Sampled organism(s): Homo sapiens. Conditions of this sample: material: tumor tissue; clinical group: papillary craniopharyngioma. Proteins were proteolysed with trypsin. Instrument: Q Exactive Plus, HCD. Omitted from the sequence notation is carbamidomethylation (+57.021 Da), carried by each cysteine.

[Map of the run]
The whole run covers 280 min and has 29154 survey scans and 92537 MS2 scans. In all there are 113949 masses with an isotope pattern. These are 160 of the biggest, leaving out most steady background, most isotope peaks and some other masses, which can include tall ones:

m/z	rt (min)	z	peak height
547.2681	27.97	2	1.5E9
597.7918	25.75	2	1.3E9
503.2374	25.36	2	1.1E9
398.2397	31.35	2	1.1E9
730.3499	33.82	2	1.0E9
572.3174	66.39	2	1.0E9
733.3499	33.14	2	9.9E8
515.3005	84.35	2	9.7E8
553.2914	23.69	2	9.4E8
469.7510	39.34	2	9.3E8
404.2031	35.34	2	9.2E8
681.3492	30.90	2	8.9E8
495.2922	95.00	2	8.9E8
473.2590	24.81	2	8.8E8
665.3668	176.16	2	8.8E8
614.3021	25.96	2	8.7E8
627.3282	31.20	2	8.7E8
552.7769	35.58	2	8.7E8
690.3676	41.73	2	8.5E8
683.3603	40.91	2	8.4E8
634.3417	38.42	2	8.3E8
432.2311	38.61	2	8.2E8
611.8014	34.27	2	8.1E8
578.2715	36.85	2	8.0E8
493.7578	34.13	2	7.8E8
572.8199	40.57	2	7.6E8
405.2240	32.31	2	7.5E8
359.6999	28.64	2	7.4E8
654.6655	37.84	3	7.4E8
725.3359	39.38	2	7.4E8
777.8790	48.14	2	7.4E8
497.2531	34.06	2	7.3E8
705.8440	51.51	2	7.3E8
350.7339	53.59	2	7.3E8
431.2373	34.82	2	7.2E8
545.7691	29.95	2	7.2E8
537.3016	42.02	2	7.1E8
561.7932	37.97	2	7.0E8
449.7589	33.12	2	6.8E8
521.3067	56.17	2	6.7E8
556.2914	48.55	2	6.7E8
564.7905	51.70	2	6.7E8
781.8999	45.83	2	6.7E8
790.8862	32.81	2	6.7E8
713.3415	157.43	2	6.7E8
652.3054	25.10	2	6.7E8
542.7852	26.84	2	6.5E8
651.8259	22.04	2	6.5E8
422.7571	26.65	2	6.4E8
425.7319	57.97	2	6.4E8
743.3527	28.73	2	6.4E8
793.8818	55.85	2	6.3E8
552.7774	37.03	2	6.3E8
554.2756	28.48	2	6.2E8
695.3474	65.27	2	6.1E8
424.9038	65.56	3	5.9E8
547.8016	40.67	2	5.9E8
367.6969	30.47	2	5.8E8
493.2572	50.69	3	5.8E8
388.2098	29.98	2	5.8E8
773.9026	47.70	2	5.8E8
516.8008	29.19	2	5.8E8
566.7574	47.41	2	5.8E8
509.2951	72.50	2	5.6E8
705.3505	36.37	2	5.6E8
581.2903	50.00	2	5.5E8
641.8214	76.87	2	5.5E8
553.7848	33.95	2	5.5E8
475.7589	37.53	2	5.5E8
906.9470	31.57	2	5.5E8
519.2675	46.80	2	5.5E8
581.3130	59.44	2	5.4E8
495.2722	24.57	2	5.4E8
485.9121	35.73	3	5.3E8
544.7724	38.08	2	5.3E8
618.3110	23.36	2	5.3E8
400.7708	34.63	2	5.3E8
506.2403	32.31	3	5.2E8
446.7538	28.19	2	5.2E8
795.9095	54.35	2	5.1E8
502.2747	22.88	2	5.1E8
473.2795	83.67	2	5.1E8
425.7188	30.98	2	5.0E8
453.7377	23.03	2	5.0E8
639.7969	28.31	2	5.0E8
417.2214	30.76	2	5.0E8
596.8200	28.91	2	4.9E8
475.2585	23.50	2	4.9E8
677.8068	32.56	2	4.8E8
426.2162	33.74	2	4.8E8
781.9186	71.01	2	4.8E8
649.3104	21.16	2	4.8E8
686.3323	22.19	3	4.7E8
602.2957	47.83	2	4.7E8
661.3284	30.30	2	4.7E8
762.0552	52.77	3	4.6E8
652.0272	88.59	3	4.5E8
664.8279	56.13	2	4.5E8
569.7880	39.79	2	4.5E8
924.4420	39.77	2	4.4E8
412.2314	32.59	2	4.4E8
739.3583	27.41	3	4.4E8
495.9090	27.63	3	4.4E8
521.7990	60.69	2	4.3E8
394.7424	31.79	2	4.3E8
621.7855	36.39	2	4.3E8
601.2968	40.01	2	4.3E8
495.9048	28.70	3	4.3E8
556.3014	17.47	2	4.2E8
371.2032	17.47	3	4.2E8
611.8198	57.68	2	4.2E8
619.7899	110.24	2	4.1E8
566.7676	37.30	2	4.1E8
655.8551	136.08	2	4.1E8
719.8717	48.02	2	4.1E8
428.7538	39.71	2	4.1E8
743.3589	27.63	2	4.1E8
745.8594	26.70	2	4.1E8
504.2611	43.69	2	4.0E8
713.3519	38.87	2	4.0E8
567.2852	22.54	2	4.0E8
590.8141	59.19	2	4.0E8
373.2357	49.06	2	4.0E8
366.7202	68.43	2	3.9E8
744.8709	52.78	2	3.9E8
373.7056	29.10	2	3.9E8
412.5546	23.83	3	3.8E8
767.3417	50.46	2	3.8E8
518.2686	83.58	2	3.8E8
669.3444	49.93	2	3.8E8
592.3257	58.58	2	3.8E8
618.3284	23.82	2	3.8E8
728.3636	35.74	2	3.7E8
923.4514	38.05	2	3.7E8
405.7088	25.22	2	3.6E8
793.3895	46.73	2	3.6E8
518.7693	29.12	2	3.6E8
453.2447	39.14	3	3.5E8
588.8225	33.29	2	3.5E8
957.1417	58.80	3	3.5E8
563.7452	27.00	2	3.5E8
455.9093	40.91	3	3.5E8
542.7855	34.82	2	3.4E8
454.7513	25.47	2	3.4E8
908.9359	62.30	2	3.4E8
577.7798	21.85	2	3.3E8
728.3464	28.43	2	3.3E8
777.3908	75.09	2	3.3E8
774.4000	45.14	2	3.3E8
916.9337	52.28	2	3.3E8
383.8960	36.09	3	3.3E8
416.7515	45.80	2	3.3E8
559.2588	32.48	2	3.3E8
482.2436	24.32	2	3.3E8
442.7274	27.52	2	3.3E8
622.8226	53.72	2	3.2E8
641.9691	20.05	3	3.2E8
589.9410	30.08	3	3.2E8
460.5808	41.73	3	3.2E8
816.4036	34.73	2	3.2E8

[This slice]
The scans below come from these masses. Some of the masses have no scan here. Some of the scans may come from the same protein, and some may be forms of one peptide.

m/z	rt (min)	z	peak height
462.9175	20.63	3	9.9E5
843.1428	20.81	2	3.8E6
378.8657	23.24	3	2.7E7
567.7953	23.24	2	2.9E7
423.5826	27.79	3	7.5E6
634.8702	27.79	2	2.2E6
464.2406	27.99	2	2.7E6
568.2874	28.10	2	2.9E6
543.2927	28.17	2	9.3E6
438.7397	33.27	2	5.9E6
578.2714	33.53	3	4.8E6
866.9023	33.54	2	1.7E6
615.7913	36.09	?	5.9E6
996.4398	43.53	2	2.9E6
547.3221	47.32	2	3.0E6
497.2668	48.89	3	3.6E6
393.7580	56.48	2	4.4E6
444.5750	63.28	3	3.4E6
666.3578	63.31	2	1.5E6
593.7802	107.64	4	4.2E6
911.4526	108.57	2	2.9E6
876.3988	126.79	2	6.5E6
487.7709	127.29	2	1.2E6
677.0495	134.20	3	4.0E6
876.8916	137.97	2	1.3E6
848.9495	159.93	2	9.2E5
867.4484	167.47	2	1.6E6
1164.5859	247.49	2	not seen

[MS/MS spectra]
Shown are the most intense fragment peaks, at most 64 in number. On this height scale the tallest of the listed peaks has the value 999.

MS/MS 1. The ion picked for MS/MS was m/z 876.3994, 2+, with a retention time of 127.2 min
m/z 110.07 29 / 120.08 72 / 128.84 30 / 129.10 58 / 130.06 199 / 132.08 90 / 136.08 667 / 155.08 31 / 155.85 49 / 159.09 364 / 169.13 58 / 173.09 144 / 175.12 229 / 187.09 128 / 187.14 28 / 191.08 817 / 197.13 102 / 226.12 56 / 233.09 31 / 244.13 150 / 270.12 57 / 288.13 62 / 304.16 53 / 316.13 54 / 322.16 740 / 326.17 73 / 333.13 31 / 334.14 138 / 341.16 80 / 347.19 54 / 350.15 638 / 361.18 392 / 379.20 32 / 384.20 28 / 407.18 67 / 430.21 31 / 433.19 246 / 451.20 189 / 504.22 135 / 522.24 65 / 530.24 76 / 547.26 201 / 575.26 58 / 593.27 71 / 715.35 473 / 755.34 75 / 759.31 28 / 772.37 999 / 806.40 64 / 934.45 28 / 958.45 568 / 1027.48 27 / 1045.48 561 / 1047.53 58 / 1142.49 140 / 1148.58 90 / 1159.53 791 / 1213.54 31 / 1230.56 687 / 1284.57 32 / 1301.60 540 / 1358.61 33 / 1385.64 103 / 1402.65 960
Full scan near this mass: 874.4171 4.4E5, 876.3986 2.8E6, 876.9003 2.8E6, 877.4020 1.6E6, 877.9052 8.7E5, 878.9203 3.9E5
Candidates, best first:
1. YWTAANSWGPAWGER (confidence 99%)
Peaks accounted for: y1 +R = 175.12; y2 +E = 304.16; y3 +G = 361.18; y4 +W = 547.26; y6 +PA = 715.35; y7 +G = 772.37; y8 +W = 958.45; y9 +S = 1045.48; y10 +N = 1159.53; y11 +A = 1230.56; y12 +A = 1301.60; y13 +T = 1402.65; b2 +YW = 350.15; b3 +T = 451.20; b4 +A = 522.24; b5 +A = 593.27; y4-NH3 = 530.24; y7-NH3 = 755.34; y9-H2O = 1027.48; y11-NH3 = 1213.54; y12-NH3 = 1284.57; b3-H2O = 433.19; b4-H2O = 504.22; b5-H2O = 575.26; a2 = 322.16; internal GP = 155.08; internal TA = 173.09; internal GPA = 226.12; internal TAA = 244.13; internal WT-H2O = 270.12; internal WT = 288.13; internal WGP = 341.16; internal WTAA = 430.21; imm Y = 136.08; imm W = 159.09

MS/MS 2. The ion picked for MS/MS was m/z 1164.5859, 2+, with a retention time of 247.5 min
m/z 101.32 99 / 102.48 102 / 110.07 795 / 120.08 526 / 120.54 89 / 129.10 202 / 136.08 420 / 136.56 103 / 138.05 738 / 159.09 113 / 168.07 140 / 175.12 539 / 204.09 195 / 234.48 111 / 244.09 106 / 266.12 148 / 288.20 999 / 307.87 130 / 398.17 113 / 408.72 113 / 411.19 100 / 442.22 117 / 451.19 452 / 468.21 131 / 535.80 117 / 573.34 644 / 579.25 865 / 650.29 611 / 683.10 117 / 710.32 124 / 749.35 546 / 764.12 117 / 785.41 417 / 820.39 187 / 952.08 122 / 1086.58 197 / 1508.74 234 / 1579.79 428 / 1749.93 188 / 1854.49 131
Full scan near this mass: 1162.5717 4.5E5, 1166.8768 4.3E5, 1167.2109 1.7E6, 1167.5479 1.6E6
Candidates, best first:
1. [Acetyl]-AEAHQAVAFQFTVTPDGIDLR (confidence 99%)
Peaks accounted for: y1 +R = 175.12; y2 +L = 288.20; y5 +GID = 573.34; y7 +PD = 785.41; y10 +TVT = 1086.58; y14 = 1579.79; y16 +AV = 1749.93; b4 = 451.19; b5 +Q = 579.25; b6 +A = 650.29; b7 +V = 749.35; b8 +A = 820.39; internal HQ = 266.12; imm H = 110.07; imm F = 120.08

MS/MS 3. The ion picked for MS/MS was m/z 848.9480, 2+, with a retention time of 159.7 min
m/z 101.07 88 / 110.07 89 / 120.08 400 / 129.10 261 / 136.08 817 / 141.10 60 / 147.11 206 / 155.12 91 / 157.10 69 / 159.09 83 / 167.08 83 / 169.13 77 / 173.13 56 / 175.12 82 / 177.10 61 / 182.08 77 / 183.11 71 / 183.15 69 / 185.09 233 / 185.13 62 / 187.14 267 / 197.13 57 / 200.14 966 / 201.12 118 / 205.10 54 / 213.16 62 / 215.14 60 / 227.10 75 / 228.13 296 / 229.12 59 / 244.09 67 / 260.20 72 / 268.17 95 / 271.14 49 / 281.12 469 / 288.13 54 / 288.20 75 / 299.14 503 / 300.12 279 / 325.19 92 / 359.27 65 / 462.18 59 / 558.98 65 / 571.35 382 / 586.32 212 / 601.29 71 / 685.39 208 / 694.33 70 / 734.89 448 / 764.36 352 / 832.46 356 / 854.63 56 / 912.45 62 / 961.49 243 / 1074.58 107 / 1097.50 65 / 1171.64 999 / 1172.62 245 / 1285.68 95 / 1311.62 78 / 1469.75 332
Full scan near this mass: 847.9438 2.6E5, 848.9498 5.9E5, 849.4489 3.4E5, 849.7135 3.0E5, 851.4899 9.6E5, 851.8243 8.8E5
Candidates, best first:
1. NLPSNPLEFNPDVLK (confidence 99%)
Peaks accounted for: y1 +K = 147.11; y2 +L = 260.20; y3 +V = 359.27; y5 +PD = 571.35; y6 +N = 685.39; y7 +F = 832.46; y8 +E = 961.49; y9 +L = 1074.58; y10 +P = 1171.64; y10++ = 586.32; y11 +N = 1285.68; y13 +PS = 1469.75; b2 +NL = 228.13; b3 +P = 325.19; y1-H2O = 129.10; a2 = 200.14; internal PS-CO = 157.10; internal PS-H2O = 167.08; internal PS = 185.09; internal VL = 213.16; internal PSN-H2O = 281.12; internal PSN = 299.14; imm F = 120.08

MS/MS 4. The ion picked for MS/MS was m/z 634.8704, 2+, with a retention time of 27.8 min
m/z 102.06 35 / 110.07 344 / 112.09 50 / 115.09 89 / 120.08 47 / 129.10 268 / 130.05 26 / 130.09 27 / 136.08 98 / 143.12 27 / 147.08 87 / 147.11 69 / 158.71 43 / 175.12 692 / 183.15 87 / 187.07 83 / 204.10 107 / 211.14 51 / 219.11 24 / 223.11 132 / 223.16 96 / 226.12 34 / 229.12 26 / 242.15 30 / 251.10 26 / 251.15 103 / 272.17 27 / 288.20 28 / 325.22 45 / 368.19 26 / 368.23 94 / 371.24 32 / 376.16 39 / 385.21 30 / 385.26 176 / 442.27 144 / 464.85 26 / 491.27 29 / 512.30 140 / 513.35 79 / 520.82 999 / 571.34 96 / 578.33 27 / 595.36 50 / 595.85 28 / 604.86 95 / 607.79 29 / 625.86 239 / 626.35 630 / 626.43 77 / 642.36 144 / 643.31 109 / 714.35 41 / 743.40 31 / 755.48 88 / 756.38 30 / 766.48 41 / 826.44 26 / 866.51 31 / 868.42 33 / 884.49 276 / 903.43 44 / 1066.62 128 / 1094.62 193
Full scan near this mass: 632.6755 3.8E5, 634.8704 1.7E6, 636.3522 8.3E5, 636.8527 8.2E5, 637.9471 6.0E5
Candidates, best first:
1. LDREEIKPIR (confidence 99%)
Peaks accounted for: y1 +R = 175.12; y2 +I = 288.20; y3 +P = 385.26; y4 +K = 513.35; y5 +I = 626.43; y6 +E = 755.48; y8++ +RE = 520.82; y9++ +D = 578.33; b2 +LD = 229.12; b3 +R = 385.21; b5 +EE = 643.31; b6 +I = 756.38; b7 +K = 884.49; b8++ +P = 491.27; b9 +I = 1094.62; y3-NH3 = 368.23; y7-H2O = 866.51; y8-NH3++ = 512.30; b3-NH3 = 368.19; parent-H2O++ = 625.86; parent-NH3++ = 626.35; internal PI-CO = 183.15; internal PI = 211.14; imm E = 102.06; imm R-NH3 = 112.09

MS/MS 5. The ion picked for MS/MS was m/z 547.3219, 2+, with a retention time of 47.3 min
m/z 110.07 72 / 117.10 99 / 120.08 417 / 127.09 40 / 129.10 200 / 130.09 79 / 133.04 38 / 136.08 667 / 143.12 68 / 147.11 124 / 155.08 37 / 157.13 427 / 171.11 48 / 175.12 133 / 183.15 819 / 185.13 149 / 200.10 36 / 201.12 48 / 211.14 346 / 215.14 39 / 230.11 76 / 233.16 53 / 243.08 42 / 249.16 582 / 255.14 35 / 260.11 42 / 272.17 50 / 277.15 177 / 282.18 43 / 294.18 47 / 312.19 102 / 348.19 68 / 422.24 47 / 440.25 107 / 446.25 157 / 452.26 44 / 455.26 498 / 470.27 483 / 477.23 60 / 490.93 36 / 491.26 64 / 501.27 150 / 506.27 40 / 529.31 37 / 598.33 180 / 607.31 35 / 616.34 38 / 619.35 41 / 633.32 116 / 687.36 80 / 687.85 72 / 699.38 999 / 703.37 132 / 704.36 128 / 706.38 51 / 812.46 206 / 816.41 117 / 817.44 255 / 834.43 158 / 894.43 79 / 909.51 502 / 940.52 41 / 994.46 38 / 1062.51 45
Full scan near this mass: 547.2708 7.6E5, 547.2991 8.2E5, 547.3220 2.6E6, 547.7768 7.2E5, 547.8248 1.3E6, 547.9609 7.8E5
Candidates, best first:
1. ALPITQPTPR (confidence 99%)
Peaks accounted for: y1 +R = 175.12; y2 +P = 272.17; y4 +PT = 470.27; y5 +Q = 598.33; y6 +T = 699.38; y7 +I = 812.46; y8 +P = 909.51; y8++ = 455.26; b2 +AL = 185.13; b3 +P = 282.18; y2-NH3 = 255.14; y4-H2O = 452.26; y8-H2O++ = 446.25; a2 = 157.13; internal PIT-H2O = 294.18; internal PIT = 312.19; internal PITQ = 440.25

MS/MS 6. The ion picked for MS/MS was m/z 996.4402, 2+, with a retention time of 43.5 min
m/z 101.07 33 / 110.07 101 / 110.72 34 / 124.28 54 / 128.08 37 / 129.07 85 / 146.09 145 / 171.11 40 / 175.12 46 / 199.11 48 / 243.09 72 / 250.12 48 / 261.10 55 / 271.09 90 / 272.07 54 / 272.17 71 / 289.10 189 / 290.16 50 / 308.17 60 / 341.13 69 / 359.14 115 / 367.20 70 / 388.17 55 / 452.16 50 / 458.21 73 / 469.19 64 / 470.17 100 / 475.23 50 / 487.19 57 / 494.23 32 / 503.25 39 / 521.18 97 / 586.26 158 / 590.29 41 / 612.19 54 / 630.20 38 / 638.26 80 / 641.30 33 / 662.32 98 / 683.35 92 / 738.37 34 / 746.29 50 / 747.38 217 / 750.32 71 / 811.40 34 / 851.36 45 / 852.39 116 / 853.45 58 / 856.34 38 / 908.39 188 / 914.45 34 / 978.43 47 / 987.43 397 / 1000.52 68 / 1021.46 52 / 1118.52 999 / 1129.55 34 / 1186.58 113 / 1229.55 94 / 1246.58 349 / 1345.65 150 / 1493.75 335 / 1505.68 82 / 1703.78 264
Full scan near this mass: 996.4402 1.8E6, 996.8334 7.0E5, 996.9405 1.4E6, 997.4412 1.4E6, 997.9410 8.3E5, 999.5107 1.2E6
Candidates, best first:
1. QCPTCVQPLGTCSSGSPR (confidence 99%)
Peaks accounted for: y1 +R = 175.12; y2 +P = 272.17; y5 +SGS = 503.25; y6 +S = 590.29; y7 +C = 750.32; y8 +T = 851.36; y9 +G = 908.39; y10 +L = 1021.46; y11 +P = 1118.52; y12 +Q = 1246.58; y13 +V = 1345.65; y14 +C = 1505.68; y16 +PT = 1703.78; y16++ = 852.39; b2 +QC = 289.10; b4 +PT = 487.19; b6 +CV = 746.29; y12-NH3 = 1229.55; b2-H2O = 271.09; b2-NH3 = 272.07; b4-H2O = 469.19; b4-NH3 = 470.17; b5-NH3 = 630.20; b7-H2O = 856.34; a1 = 101.07; a2 = 261.10; parent-H2O++ = 987.43; internal LG = 171.11; internal PT = 199.11; internal CPT-H2O = 341.13; internal CPT = 359.14; internal CVQ = 388.17; internal PTCV = 458.21; internal PTCVQ = 586.26

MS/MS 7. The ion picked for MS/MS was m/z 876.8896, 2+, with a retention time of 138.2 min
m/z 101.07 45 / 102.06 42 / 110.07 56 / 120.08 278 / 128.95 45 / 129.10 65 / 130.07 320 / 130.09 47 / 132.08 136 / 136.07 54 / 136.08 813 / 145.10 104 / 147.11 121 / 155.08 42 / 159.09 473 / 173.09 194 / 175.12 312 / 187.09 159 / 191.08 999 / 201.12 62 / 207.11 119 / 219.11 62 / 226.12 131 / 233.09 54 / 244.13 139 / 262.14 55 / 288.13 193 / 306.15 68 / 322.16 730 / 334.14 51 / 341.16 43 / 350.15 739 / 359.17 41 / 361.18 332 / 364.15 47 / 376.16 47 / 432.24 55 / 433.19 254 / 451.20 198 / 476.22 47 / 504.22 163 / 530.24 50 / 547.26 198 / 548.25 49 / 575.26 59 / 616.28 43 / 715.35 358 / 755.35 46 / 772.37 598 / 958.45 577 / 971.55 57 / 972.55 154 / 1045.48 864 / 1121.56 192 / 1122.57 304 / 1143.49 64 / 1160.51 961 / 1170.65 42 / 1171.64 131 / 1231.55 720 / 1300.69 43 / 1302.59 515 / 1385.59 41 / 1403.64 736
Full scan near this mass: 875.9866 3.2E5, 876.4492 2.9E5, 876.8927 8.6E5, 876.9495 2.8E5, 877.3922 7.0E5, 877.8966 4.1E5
Relative to scan 1, the neutral mass is about 0.98 Da heavier. The peaks in common include that scan's b3, y1, y3, y4, y6, y7, y8 and y9. Shifted by that mass: that scan's y10 to 1160.51, y11 to 1231.55, y12 to 1302.59, y13 to 1403.64.
Candidates, best first:
1. YWTAAN[Deamidated]SWGPAWGER (confidence 99%)
Peaks accounted for: y1 +R = 175.12; y3 +GE = 361.18; y4 +W = 547.26; y6 +PA = 715.35; y7 +G = 772.37; y8 +W = 958.45; y9 +S = 1045.48; y10 +N[Deamidated] = 1160.51; y11 +A = 1231.55; y11++ = 616.28; y12 +A = 1302.59; y13 +T = 1403.64; b2 +YW = 350.15; b3 +T = 451.20; y4-NH3 = 530.24; y7-NH3 = 755.35; y10-NH3 = 1143.49; b3-H2O = 433.19; b4-H2O = 504.22; b5-H2O = 575.26; a2 = 322.16; internal TA-CO = 145.10; internal GP = 155.08; internal TA = 173.09; internal GPA = 226.12; internal TAA = 244.13; internal WT = 288.13; imm E = 102.06; imm Y = 136.08; imm W = 159.09

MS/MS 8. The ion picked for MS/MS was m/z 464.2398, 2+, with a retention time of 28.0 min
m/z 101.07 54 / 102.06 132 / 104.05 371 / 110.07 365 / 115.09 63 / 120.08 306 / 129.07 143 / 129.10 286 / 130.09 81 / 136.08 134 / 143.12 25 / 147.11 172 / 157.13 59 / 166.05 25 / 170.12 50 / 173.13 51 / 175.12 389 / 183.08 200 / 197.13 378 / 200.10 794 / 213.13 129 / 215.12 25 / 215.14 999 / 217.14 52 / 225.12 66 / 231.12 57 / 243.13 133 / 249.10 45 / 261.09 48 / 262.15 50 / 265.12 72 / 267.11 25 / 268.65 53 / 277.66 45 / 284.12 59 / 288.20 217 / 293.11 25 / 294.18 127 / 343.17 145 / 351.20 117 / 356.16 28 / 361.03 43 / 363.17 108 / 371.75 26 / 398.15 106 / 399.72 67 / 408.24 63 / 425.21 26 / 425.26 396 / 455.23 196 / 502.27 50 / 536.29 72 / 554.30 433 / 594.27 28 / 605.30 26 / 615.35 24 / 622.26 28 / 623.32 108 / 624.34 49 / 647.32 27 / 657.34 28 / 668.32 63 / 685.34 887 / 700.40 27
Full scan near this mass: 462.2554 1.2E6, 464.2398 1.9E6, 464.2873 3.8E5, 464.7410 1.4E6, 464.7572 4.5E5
Candidates, best first:
1. EIMEHIR (confidence 99%)
Peaks accounted for: y1 +R = 175.12; y2 +I = 288.20; y3 +H = 425.26; y4 +E = 554.30; y4++ = 277.66; y5 +M = 685.34; y5++ = 343.17; y6++ +I = 399.72; b2 +EI = 243.13; y3-NH3 = 408.24; y4-H2O = 536.29; y4-H2O++ = 268.65; y5-NH3 = 668.32; b2-H2O = 225.12; b3-H2O = 356.16; b5-H2O = 622.26; a1 = 102.06; a2 = 215.14; parent-H2O++ = 455.23; internal EH-H2O = 249.10; internal ME = 261.09; internal EH = 267.11; internal MEH = 398.15; imm M = 104.05; imm H = 110.07

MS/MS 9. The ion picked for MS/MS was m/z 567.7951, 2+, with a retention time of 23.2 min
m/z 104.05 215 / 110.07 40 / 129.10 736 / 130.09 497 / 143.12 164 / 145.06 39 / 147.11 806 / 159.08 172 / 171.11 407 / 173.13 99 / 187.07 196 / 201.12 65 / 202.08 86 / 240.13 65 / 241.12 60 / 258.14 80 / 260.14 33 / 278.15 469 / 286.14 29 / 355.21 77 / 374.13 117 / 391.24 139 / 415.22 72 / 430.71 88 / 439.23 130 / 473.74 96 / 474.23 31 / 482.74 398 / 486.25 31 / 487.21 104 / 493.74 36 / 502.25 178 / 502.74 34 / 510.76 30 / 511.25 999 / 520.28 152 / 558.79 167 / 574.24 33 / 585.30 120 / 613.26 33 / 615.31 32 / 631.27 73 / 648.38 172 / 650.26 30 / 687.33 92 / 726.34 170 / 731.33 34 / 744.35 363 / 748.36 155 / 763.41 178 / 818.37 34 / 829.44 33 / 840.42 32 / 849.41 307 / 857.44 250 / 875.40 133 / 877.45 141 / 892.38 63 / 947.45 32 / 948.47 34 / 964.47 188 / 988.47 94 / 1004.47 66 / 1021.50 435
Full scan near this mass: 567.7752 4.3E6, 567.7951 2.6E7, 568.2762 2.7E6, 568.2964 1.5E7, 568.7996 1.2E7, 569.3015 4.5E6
Candidates, best first:
1. LGSNDKEIMK (confidence 99%)
Peaks accounted for: y1 +K = 147.11; y2 +M = 278.15; y3 +I = 391.24; y4 +E = 520.28; y5 +K = 648.38; y6 +D = 763.41; y7 +N = 877.45; y7++ = 439.23; y8 +S = 964.47; y8++ = 482.74; y9 +G = 1021.50; y9++ = 511.25; b2 +LG = 171.11; b3 +S = 258.14; b5 +ND = 487.21; b6 +K = 615.31; b7 +E = 744.35; b8 +I = 857.44; b9 +M = 988.47; y1-H2O = 129.10; y1-NH3 = 130.09; y2-H2O = 260.14; y7-NH3++ = 430.71; y8-NH3 = 947.45; y8-H2O++ = 473.74; y8-NH3++ = 474.23; y9-NH3 = 1004.47; y9-H2O++ = 502.25; y9-NH3++ = 502.74; b3-H2O = 240.13; b7-H2O = 726.34; b8-NH3 = 840.42; a2 = 143.12; a8 = 829.44; parent-H2O++ = 558.79; internal GS = 145.06; internal SN = 202.08; internal GSND = 374.13; internal DKEI = 486.25; imm M = 104.05
Further peaks fit a co-eluting peptide: DAVTYTEHAK (2+, m/z 567.78): b2 = 187.07; b3 = 286.14; y3 = 355.21; y5 = 585.30; y6 = 748.36; y7 = 849.41

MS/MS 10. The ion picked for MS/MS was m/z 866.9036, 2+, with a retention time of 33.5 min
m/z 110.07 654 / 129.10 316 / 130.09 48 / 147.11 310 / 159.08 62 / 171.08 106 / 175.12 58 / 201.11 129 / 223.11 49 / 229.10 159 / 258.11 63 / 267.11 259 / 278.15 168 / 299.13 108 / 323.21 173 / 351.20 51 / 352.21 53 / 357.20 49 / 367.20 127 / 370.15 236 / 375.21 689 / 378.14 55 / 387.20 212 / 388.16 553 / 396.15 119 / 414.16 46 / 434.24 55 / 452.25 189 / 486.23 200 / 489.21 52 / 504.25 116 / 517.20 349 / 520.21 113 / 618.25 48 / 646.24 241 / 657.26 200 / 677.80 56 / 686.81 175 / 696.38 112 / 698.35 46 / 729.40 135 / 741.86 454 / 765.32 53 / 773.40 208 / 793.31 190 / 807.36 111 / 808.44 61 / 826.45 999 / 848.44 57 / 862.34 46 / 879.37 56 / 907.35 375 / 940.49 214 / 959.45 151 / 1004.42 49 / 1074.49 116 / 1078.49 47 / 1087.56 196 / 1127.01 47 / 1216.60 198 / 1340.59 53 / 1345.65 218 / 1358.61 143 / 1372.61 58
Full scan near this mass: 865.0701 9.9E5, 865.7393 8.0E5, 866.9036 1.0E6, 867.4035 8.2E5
Candidates, best first:
1. SYHEEFNPPKEPMK (confidence 99%)
Peaks accounted for: y1 +K = 147.11; y2 +M = 278.15; y3 +P = 375.21; y4 +E = 504.25; y6 +PK = 729.40; y7 +P = 826.45; y8 +N = 940.49; y9 +F = 1087.56; y10 +E = 1216.60; y11 +E = 1345.65; y12++ +H = 741.86; b3 +SYH = 388.16; b4 +E = 517.20; b5 +E = 646.24; b6 +F = 793.31; b7 +N = 907.35; b8 +P = 1004.42; b11 +PKE = 1358.61; y1-H2O = 129.10; y1-NH3 = 130.09; y3-H2O = 357.20; y4-H2O = 486.23; y7-H2O = 808.44; b3-H2O = 370.15; b11-H2O = 1340.59; a2 = 223.11; a4 = 489.21; a5 = 618.25; a6 = 765.32; a7 = 879.37; internal PM-CO = 201.11; internal PM = 229.10; internal HE = 267.11; internal PPK = 323.21; internal HEE-H2O = 378.14; internal HEE = 396.15; internal PPKE = 452.25; internal EEFN = 520.21; imm H = 110.07

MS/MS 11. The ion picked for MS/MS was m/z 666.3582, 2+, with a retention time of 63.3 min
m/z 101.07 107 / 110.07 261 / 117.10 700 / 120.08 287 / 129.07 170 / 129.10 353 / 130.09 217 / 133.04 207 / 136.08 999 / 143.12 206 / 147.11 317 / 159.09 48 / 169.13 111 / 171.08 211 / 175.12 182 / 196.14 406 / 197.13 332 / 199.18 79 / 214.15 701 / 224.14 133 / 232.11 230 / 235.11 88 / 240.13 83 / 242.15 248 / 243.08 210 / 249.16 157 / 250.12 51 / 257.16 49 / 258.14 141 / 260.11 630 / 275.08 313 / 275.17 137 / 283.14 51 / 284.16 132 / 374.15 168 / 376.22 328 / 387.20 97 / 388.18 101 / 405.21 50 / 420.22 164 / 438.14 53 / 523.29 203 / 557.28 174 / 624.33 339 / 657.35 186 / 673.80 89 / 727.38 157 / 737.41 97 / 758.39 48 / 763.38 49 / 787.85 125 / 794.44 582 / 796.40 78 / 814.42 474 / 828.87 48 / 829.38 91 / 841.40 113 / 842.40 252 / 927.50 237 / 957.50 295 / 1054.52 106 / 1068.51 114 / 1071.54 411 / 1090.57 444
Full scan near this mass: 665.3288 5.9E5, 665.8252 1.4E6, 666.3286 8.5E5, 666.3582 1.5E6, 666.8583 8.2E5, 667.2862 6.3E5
Candidates, best first:
1. QIYLSGLHSWK (confidence 99%)
Peaks accounted for: y1 +K = 147.11; y3 +SW = 420.22; y4 +H = 557.28; y6 +GL = 727.38; y7 +S = 814.42; y8 +L = 927.50; y9 +Y = 1090.57; b2 +QI = 242.15; b3 +Y = 405.21; y1-H2O = 129.10; y1-NH3 = 130.09; y7-H2O = 796.40; b2-H2O = 224.14; b3-H2O = 387.20; b3-NH3 = 388.18; a1 = 101.07; a2 = 214.15; parent-H2O++ = 657.35; internal LSG-H2O = 240.13; internal LSG = 258.14; imm H = 110.07; imm Y = 136.08; imm W = 159.09
Further peaks fit a co-eluting peptide: VCNYGLTFTQK (2+, m/z 665.83): b2 = 260.11; y2 = 275.17; b3 = 374.15; y3 = 376.22; y4 = 523.29; y5 = 624.33; y6 = 737.41; y7 = 794.44; y8 = 957.50; y9 = 1071.54

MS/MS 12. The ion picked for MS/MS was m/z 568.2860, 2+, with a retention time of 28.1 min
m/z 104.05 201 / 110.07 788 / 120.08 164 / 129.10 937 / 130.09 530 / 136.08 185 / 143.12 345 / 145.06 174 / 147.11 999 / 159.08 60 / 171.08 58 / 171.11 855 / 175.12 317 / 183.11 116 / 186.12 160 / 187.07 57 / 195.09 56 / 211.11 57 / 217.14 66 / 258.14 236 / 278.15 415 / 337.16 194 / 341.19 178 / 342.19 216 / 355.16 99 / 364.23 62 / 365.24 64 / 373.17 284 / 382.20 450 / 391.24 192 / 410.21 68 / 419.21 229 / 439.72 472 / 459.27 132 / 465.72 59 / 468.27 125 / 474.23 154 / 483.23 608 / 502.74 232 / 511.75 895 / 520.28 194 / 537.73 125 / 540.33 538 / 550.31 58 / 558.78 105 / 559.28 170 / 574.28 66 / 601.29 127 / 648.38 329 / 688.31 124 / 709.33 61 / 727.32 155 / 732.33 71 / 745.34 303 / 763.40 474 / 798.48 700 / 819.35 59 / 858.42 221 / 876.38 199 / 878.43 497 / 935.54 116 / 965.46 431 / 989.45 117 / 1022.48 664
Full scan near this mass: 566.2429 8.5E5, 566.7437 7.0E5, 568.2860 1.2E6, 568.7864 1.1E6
Against scan 9, the neutral mass is about 0.98 Da heavier. The peaks in common include scan 9's b2, b3, y1, y2, y3, y4, y5 and y6. Shifted by that mass, divided by the ion's charge: scan 9's b7 to 745.34, b8 to 858.42, b9 to 989.45, y7 to 878.43, y7++ to 439.72.
Candidates, best first:
1. LGSN[Deamidated]DKEIMK (confidence 99%)
Peaks accounted for: y1 +K = 147.11; y2 +M = 278.15; y3 +I = 391.24; y4 +E = 520.28; y5 +K = 648.38; y6 +D = 763.40; y6++ = 382.20; y7 +N[Deamidated] = 878.43; y7++ = 439.72; y8 +S = 965.46; y8++ = 483.23; y9 +G = 1022.48; y9++ = 511.75; b2 +LG = 171.11; b3 +S = 258.14; b4 +N[Deamidated] = 373.17; b7 +DKE = 745.34; b8 +I = 858.42; b9 +M = 989.45; y1-H2O = 129.10; y1-NH3 = 130.09; y8-H2O++ = 474.23; y9-H2O++ = 502.74; b4-H2O = 355.16; b7-H2O = 727.32; a2 = 143.12; parent-H2O++ = 559.28; internal GS = 145.06; imm M = 104.05

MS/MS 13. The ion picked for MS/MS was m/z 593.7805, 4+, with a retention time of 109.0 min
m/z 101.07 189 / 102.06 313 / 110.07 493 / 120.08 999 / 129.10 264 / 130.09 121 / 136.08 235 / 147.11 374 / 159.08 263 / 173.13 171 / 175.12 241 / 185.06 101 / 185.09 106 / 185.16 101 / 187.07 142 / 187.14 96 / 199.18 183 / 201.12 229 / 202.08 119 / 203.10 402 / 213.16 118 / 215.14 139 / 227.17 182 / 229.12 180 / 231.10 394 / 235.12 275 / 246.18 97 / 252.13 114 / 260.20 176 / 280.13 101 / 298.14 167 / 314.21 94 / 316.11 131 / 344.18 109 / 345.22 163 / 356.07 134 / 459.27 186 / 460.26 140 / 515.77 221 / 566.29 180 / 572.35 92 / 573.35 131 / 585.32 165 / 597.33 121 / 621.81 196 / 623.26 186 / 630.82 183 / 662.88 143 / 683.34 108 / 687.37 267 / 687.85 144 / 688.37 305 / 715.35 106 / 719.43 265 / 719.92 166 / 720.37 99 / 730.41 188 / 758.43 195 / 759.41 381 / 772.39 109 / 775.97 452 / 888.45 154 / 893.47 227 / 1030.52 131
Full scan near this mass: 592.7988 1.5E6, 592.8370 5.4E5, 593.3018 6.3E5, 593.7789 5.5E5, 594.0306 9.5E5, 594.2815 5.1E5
Candidates, best first:
1. NDPHLCDFIETHYLNEQVK (confidence 90%)
Peaks accounted for: y1 +K = 147.11; y2 +V = 246.18; y6 = 730.41; y7 +Y = 893.47; y8 +H = 1030.52; y8++ = 515.77; y8+++ = 344.18; y9++ +T = 566.29; y10++ +E = 630.82; y1-H2O = 129.10; y1-NH3 = 130.09; y10-H2O++ = 621.81; a2 = 202.08; internal PHLCD = 623.26; imm Q = 101.07; imm E = 102.06; imm H = 110.07; imm F = 120.08; imm Y = 136.08

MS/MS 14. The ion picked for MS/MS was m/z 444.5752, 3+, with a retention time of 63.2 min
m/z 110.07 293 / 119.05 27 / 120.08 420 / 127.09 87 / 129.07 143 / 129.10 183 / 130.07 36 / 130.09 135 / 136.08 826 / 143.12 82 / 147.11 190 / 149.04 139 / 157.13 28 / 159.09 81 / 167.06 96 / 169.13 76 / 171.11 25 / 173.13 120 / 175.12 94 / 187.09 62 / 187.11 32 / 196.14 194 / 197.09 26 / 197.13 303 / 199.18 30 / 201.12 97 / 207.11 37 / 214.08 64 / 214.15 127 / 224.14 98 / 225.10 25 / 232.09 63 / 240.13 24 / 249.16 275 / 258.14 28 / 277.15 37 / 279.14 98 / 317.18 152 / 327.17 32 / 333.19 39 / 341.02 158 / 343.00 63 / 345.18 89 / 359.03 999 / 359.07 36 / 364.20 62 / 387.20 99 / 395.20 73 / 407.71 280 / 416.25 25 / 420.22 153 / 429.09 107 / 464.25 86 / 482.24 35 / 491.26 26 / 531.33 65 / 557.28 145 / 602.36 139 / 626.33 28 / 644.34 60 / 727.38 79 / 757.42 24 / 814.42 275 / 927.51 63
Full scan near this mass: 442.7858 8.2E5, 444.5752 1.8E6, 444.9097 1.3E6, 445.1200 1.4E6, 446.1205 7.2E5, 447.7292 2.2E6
Same neutral mass as scan 11, at another charge and at about the same time. Shared peaks include that scan's y1, y3, y4, y6, y7 and y8.
Candidates, best first:
1. QIYLSGLHSWK (confidence 99%)
Peaks accounted for: y1 +K = 147.11; y2 +W = 333.19; y3 +S = 420.22; y4 +H = 557.28; y4++ = 279.14; y6 +GL = 727.38; y6++ = 364.20; y7 +S = 814.42; y7++ = 407.71; y8 +L = 927.51; y8++ = 464.25; y1-H2O = 129.10; y1-NH3 = 130.09; b2-H2O = 224.14; b3-H2O = 387.20; b6-H2O = 644.34; b7-H2O = 757.42; b9-H2O++ = 491.26; a2 = 214.15; internal GL-CO = 143.12; internal GL = 171.11; internal LS-CO = 173.13; internal LS = 201.12; internal HS = 225.10; internal LSG-H2O = 240.13; internal IY-CO = 249.16; internal LSG = 258.14; internal IY = 277.15; internal SGLH = 395.20; imm H = 110.07; imm Y = 136.08; imm W = 159.09

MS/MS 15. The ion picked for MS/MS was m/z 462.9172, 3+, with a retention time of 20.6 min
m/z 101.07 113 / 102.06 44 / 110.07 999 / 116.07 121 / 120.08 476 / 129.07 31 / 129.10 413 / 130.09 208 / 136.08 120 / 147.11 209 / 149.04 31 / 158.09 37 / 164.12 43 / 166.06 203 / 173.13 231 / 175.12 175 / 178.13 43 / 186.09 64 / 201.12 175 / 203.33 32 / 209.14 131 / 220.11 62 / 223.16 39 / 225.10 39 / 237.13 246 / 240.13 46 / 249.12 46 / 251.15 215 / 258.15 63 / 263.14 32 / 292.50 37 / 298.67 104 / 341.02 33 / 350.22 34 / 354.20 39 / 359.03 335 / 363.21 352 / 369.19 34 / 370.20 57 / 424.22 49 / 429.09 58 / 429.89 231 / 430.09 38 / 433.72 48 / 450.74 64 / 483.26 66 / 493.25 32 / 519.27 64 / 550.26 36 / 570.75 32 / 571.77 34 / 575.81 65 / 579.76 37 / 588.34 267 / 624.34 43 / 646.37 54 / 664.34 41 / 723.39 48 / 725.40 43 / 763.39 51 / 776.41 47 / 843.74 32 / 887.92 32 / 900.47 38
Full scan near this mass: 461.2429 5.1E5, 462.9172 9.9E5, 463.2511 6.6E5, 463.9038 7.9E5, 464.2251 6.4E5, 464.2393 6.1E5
Candidates, best first:
1. VHLHHVQNFQK (confidence 99%)
Peaks accounted for: y1 +K = 147.11; y5 = 664.34; y7 +HV = 900.47; y7++ = 450.74; y8++ +H = 519.27; y9++ +L = 575.81; y10+++ +H = 429.89; b2 +VH = 237.13; b3 +L = 350.22; b5 +HH = 624.34; b8++ +VQN = 483.26; y1-H2O = 129.10; y1-NH3 = 130.09; y2-NH3 = 258.15; a2 = 209.14; imm Q = 101.07; imm H = 110.07; imm F = 120.08

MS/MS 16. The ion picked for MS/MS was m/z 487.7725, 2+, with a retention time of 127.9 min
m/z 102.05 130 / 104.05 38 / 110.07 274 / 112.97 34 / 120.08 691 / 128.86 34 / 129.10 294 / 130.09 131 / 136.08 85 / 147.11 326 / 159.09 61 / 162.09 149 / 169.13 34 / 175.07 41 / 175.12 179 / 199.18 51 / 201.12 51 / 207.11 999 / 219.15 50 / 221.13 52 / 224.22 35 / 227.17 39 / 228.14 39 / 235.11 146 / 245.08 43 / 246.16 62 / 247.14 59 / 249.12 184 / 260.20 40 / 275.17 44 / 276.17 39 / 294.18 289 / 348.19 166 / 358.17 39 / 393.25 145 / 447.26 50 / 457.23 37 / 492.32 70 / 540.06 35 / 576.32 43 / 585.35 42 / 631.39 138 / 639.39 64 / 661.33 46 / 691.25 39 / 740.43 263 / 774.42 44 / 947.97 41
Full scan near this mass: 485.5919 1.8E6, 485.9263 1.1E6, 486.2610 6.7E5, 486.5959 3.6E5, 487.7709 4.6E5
Candidates, best first:
1. SFTFVVFK (confidence 99%)
Peaks accounted for: y1 +K = 147.11; y2 +F = 294.18; y3 +V = 393.25; y4 +V = 492.32; y5 +F = 639.39; y6 +T = 740.43; b2 +SF = 235.11; y1-H2O = 129.10; y1-NH3 = 130.09; y2-H2O = 276.17; a2 = 207.11; internal FV-CO = 219.15; internal FT-CO = 221.13; internal FV = 247.14; internal FT = 249.12; internal TFV = 348.19; internal TFVV = 447.26; imm F = 120.08

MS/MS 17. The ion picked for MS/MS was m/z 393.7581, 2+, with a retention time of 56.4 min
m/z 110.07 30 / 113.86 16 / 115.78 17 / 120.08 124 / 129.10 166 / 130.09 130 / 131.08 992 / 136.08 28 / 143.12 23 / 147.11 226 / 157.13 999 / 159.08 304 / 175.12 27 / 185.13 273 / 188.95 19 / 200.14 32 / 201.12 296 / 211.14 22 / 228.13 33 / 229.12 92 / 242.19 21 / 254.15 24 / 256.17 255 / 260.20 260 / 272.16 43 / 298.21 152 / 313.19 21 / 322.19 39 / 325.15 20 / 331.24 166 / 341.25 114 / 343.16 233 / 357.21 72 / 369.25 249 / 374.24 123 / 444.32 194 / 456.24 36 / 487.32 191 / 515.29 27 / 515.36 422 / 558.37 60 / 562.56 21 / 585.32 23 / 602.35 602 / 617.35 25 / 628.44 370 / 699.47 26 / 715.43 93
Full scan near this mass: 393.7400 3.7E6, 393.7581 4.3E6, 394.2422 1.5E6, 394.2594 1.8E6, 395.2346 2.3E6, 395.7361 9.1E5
Candidates, best first:
1. SALALAIK (confidence 99%)
Peaks accounted for: y1 +K = 147.11; y2 +I = 260.20; y3 +A = 331.24; y4 +L = 444.32; y5 +A = 515.36; y6 +L = 628.44; y7 +A = 699.47; b2 +SA = 159.08; b3 +L = 272.16; y1-H2O = 129.10; y1-NH3 = 130.09; y2-H2O = 242.19; b3-H2O = 254.15; a2 = 131.08; internal AL-CO = 157.13; internal AL = 185.13; internal ALA = 256.17; internal LAL = 298.21; internal ALAL = 369.25

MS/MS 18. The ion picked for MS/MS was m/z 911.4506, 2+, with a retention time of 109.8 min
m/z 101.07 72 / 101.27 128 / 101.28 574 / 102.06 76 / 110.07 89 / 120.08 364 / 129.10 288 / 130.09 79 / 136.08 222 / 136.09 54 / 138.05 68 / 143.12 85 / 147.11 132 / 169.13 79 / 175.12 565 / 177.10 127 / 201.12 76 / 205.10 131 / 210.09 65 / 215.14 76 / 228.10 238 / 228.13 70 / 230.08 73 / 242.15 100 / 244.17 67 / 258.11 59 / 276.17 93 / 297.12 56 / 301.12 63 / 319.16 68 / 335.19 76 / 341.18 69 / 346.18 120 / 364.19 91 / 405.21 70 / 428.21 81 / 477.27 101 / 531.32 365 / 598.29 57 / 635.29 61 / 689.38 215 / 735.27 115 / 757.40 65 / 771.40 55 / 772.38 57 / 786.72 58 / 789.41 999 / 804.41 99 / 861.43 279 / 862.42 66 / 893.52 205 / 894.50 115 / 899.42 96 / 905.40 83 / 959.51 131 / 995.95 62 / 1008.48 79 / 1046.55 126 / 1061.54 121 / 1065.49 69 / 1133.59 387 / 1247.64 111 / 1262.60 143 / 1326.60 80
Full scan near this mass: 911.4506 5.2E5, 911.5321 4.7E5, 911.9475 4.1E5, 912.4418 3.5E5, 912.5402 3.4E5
Candidates, best first:
1. GFLNQESSGIPSSLETR (confidence 99%)
Peaks accounted for: y1 +R = 175.12; y2 +T = 276.17; y3 +E = 405.21; y7 = 789.41; y9 +GI = 959.51; y10 +S = 1046.55; y11 +S = 1133.59; b2 +GF = 205.10; y7-H2O = 771.40; y7-NH3 = 772.38; a2 = 177.10; imm Q = 101.07; imm E = 102.06; imm F = 120.08

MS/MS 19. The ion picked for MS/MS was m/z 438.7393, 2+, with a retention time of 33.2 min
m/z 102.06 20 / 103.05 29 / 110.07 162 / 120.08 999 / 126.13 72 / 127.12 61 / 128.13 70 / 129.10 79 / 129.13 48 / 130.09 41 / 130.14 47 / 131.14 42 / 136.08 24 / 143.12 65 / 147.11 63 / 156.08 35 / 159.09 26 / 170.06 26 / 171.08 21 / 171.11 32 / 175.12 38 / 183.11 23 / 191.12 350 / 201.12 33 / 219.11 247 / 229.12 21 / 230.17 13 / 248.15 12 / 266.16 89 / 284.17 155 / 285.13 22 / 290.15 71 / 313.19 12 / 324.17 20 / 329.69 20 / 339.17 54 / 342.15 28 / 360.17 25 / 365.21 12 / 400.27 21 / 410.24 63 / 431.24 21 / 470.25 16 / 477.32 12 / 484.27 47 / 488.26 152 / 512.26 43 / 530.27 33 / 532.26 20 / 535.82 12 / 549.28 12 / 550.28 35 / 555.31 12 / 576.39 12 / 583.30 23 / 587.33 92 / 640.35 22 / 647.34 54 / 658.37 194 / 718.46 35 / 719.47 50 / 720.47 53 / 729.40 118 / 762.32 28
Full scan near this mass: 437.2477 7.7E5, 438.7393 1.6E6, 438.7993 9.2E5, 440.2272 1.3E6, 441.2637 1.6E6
Candidates, best first:
1. FAAVGFHK (confidence 99%)
Peaks accounted for: y1 +K = 147.11; y2 +H = 284.17; y3 +F = 431.24; y4 +G = 488.26; y5 +V = 587.33; y6 +A = 658.37; y6++ = 329.69; y7 +A = 729.40; y7++ = 365.21; b2 +FA = 219.11; b3 +A = 290.15; y1-H2O = 129.10; y1-NH3 = 130.09; y2-H2O = 266.16; y4-H2O = 470.25; a2 = 191.12; internal AV-CO = 143.12; internal AV = 171.11; internal FH = 285.13; internal GFH = 342.15; imm H = 110.07; imm F = 120.08

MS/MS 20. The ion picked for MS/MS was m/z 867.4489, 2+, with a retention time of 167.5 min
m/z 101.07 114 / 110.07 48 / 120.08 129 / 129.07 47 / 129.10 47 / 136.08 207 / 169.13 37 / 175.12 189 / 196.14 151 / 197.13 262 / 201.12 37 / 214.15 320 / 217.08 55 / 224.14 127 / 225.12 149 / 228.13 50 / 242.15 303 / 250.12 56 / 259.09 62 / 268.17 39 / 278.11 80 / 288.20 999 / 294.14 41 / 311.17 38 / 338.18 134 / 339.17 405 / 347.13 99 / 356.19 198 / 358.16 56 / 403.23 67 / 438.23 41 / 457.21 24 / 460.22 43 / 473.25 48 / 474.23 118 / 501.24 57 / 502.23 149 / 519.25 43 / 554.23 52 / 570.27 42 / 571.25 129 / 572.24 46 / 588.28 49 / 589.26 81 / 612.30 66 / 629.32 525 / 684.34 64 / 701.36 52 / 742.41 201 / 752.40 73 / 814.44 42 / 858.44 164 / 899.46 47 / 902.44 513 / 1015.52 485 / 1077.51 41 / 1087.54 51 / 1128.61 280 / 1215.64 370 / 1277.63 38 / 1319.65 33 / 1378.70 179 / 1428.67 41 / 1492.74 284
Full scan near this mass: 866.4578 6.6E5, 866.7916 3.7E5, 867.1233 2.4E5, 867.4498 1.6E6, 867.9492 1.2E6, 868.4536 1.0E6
Candidates, best first:
1. QLNYSLLCLPEDIR (confidence 99%)
Peaks accounted for: y1 +R = 175.12; y2 +I = 288.20; y3 +D = 403.23; y5 +PE = 629.32; y6 +L = 742.41; y7 +C = 902.44; y8 +L = 1015.52; y9 +L = 1128.61; y10 +S = 1215.64; y11 +Y = 1378.70; y12 +N = 1492.74; b2 +QL = 242.15; b3 +N = 356.19; b4 +Y = 519.25; y5-NH3 = 612.30; b2-H2O = 224.14; b2-NH3 = 225.12; b3-H2O = 338.18; b3-NH3 = 339.17; b4-H2O = 501.24; b4-NH3 = 502.23; b5-H2O = 588.28; b5-NH3 = 589.26; b6-H2O = 701.36; b7-H2O = 814.44; b12-H2O = 1428.67; a1 = 101.07; a2 = 214.15; parent-H2O++ = 858.44; internal SL = 201.12; internal LN = 228.13; internal NY-CO = 250.12; internal NY = 278.11; internal EDI = 358.16; internal SLLC = 474.23; imm Y = 136.08

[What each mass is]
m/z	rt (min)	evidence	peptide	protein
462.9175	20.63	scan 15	VHLHHVQNFQK	CYP11A1
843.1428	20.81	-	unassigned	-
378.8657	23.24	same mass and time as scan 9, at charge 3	LGSNDKEIMK	TINAGL1
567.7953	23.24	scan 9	LGSNDKEIMK	TINAGL1
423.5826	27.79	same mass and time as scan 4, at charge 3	LDREEIKPIR	CPT1A
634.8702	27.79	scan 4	LDREEIKPIR	CPT1A
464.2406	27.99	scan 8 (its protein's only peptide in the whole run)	EIMEHIR	MRPS25 (rests on one peptide)
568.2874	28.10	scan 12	LGSN[Deamidated]DKEIMK	TINAGL1
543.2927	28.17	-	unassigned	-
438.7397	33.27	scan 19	FAAVGFHK	HSD17B11
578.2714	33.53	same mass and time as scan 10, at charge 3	SYHEEFNPPKEPMK	AK2
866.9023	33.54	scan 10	SYHEEFNPPKEPMK	AK2
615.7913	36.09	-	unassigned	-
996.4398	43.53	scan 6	QCPTCVQPLGTCSSGSPR	CD177
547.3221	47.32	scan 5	ALPITQPTPR	SARG
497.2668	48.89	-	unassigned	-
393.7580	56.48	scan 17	SALALAIK	PSMA4
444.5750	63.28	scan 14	QIYLSGLHSWK	CPT1A
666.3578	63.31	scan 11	QIYLSGLHSWK	CPT1A
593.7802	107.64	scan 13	NDPHLCDFIETHYLNEQVK	FTH1
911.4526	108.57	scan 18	GFLNQESSGIPSSLETR	ALOX15B
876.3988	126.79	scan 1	YWTAANSWGPAWGER	TINAGL1
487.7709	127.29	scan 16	SFTFVVFK	CPT1A
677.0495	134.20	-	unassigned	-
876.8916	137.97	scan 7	YWTAAN[Deamidated]SWGPAWGER	TINAGL1
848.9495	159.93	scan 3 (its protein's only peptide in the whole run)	NLPSNPLEFNPDVLK	ESYT2 (rests on one peptide)
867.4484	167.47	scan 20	QLNYSLLCLPEDIR	ALOX15B
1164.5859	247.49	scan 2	[Acetyl]-AEAHQAVAFQFTVTPDGIDLR	CPT1A

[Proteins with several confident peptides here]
- Scans 1, 7, 9 and 12: 2 peptides of Tubulointerstitial nephritis antigen-like (TINAGL1, Q9GZM7). These scans cover residues 346-355 and 420-434 of its 467 residues.
- Scans 2, 4, 11, 14 and 16: 4 peptides of Carnitine O-palmitoyltransferase 1, liver isoform (CPT1A, P50416). These scans cover residues 2-22, 30-40, 286-295 and 456-463 of its 773 residues.
- Scans 18 and 20: 2 peptides of Polyunsaturated fatty acid lipoxygenase ALOX15B (ALOX15B, O15296). These scans cover residues 448-461 and 519-535 of its 676 residues.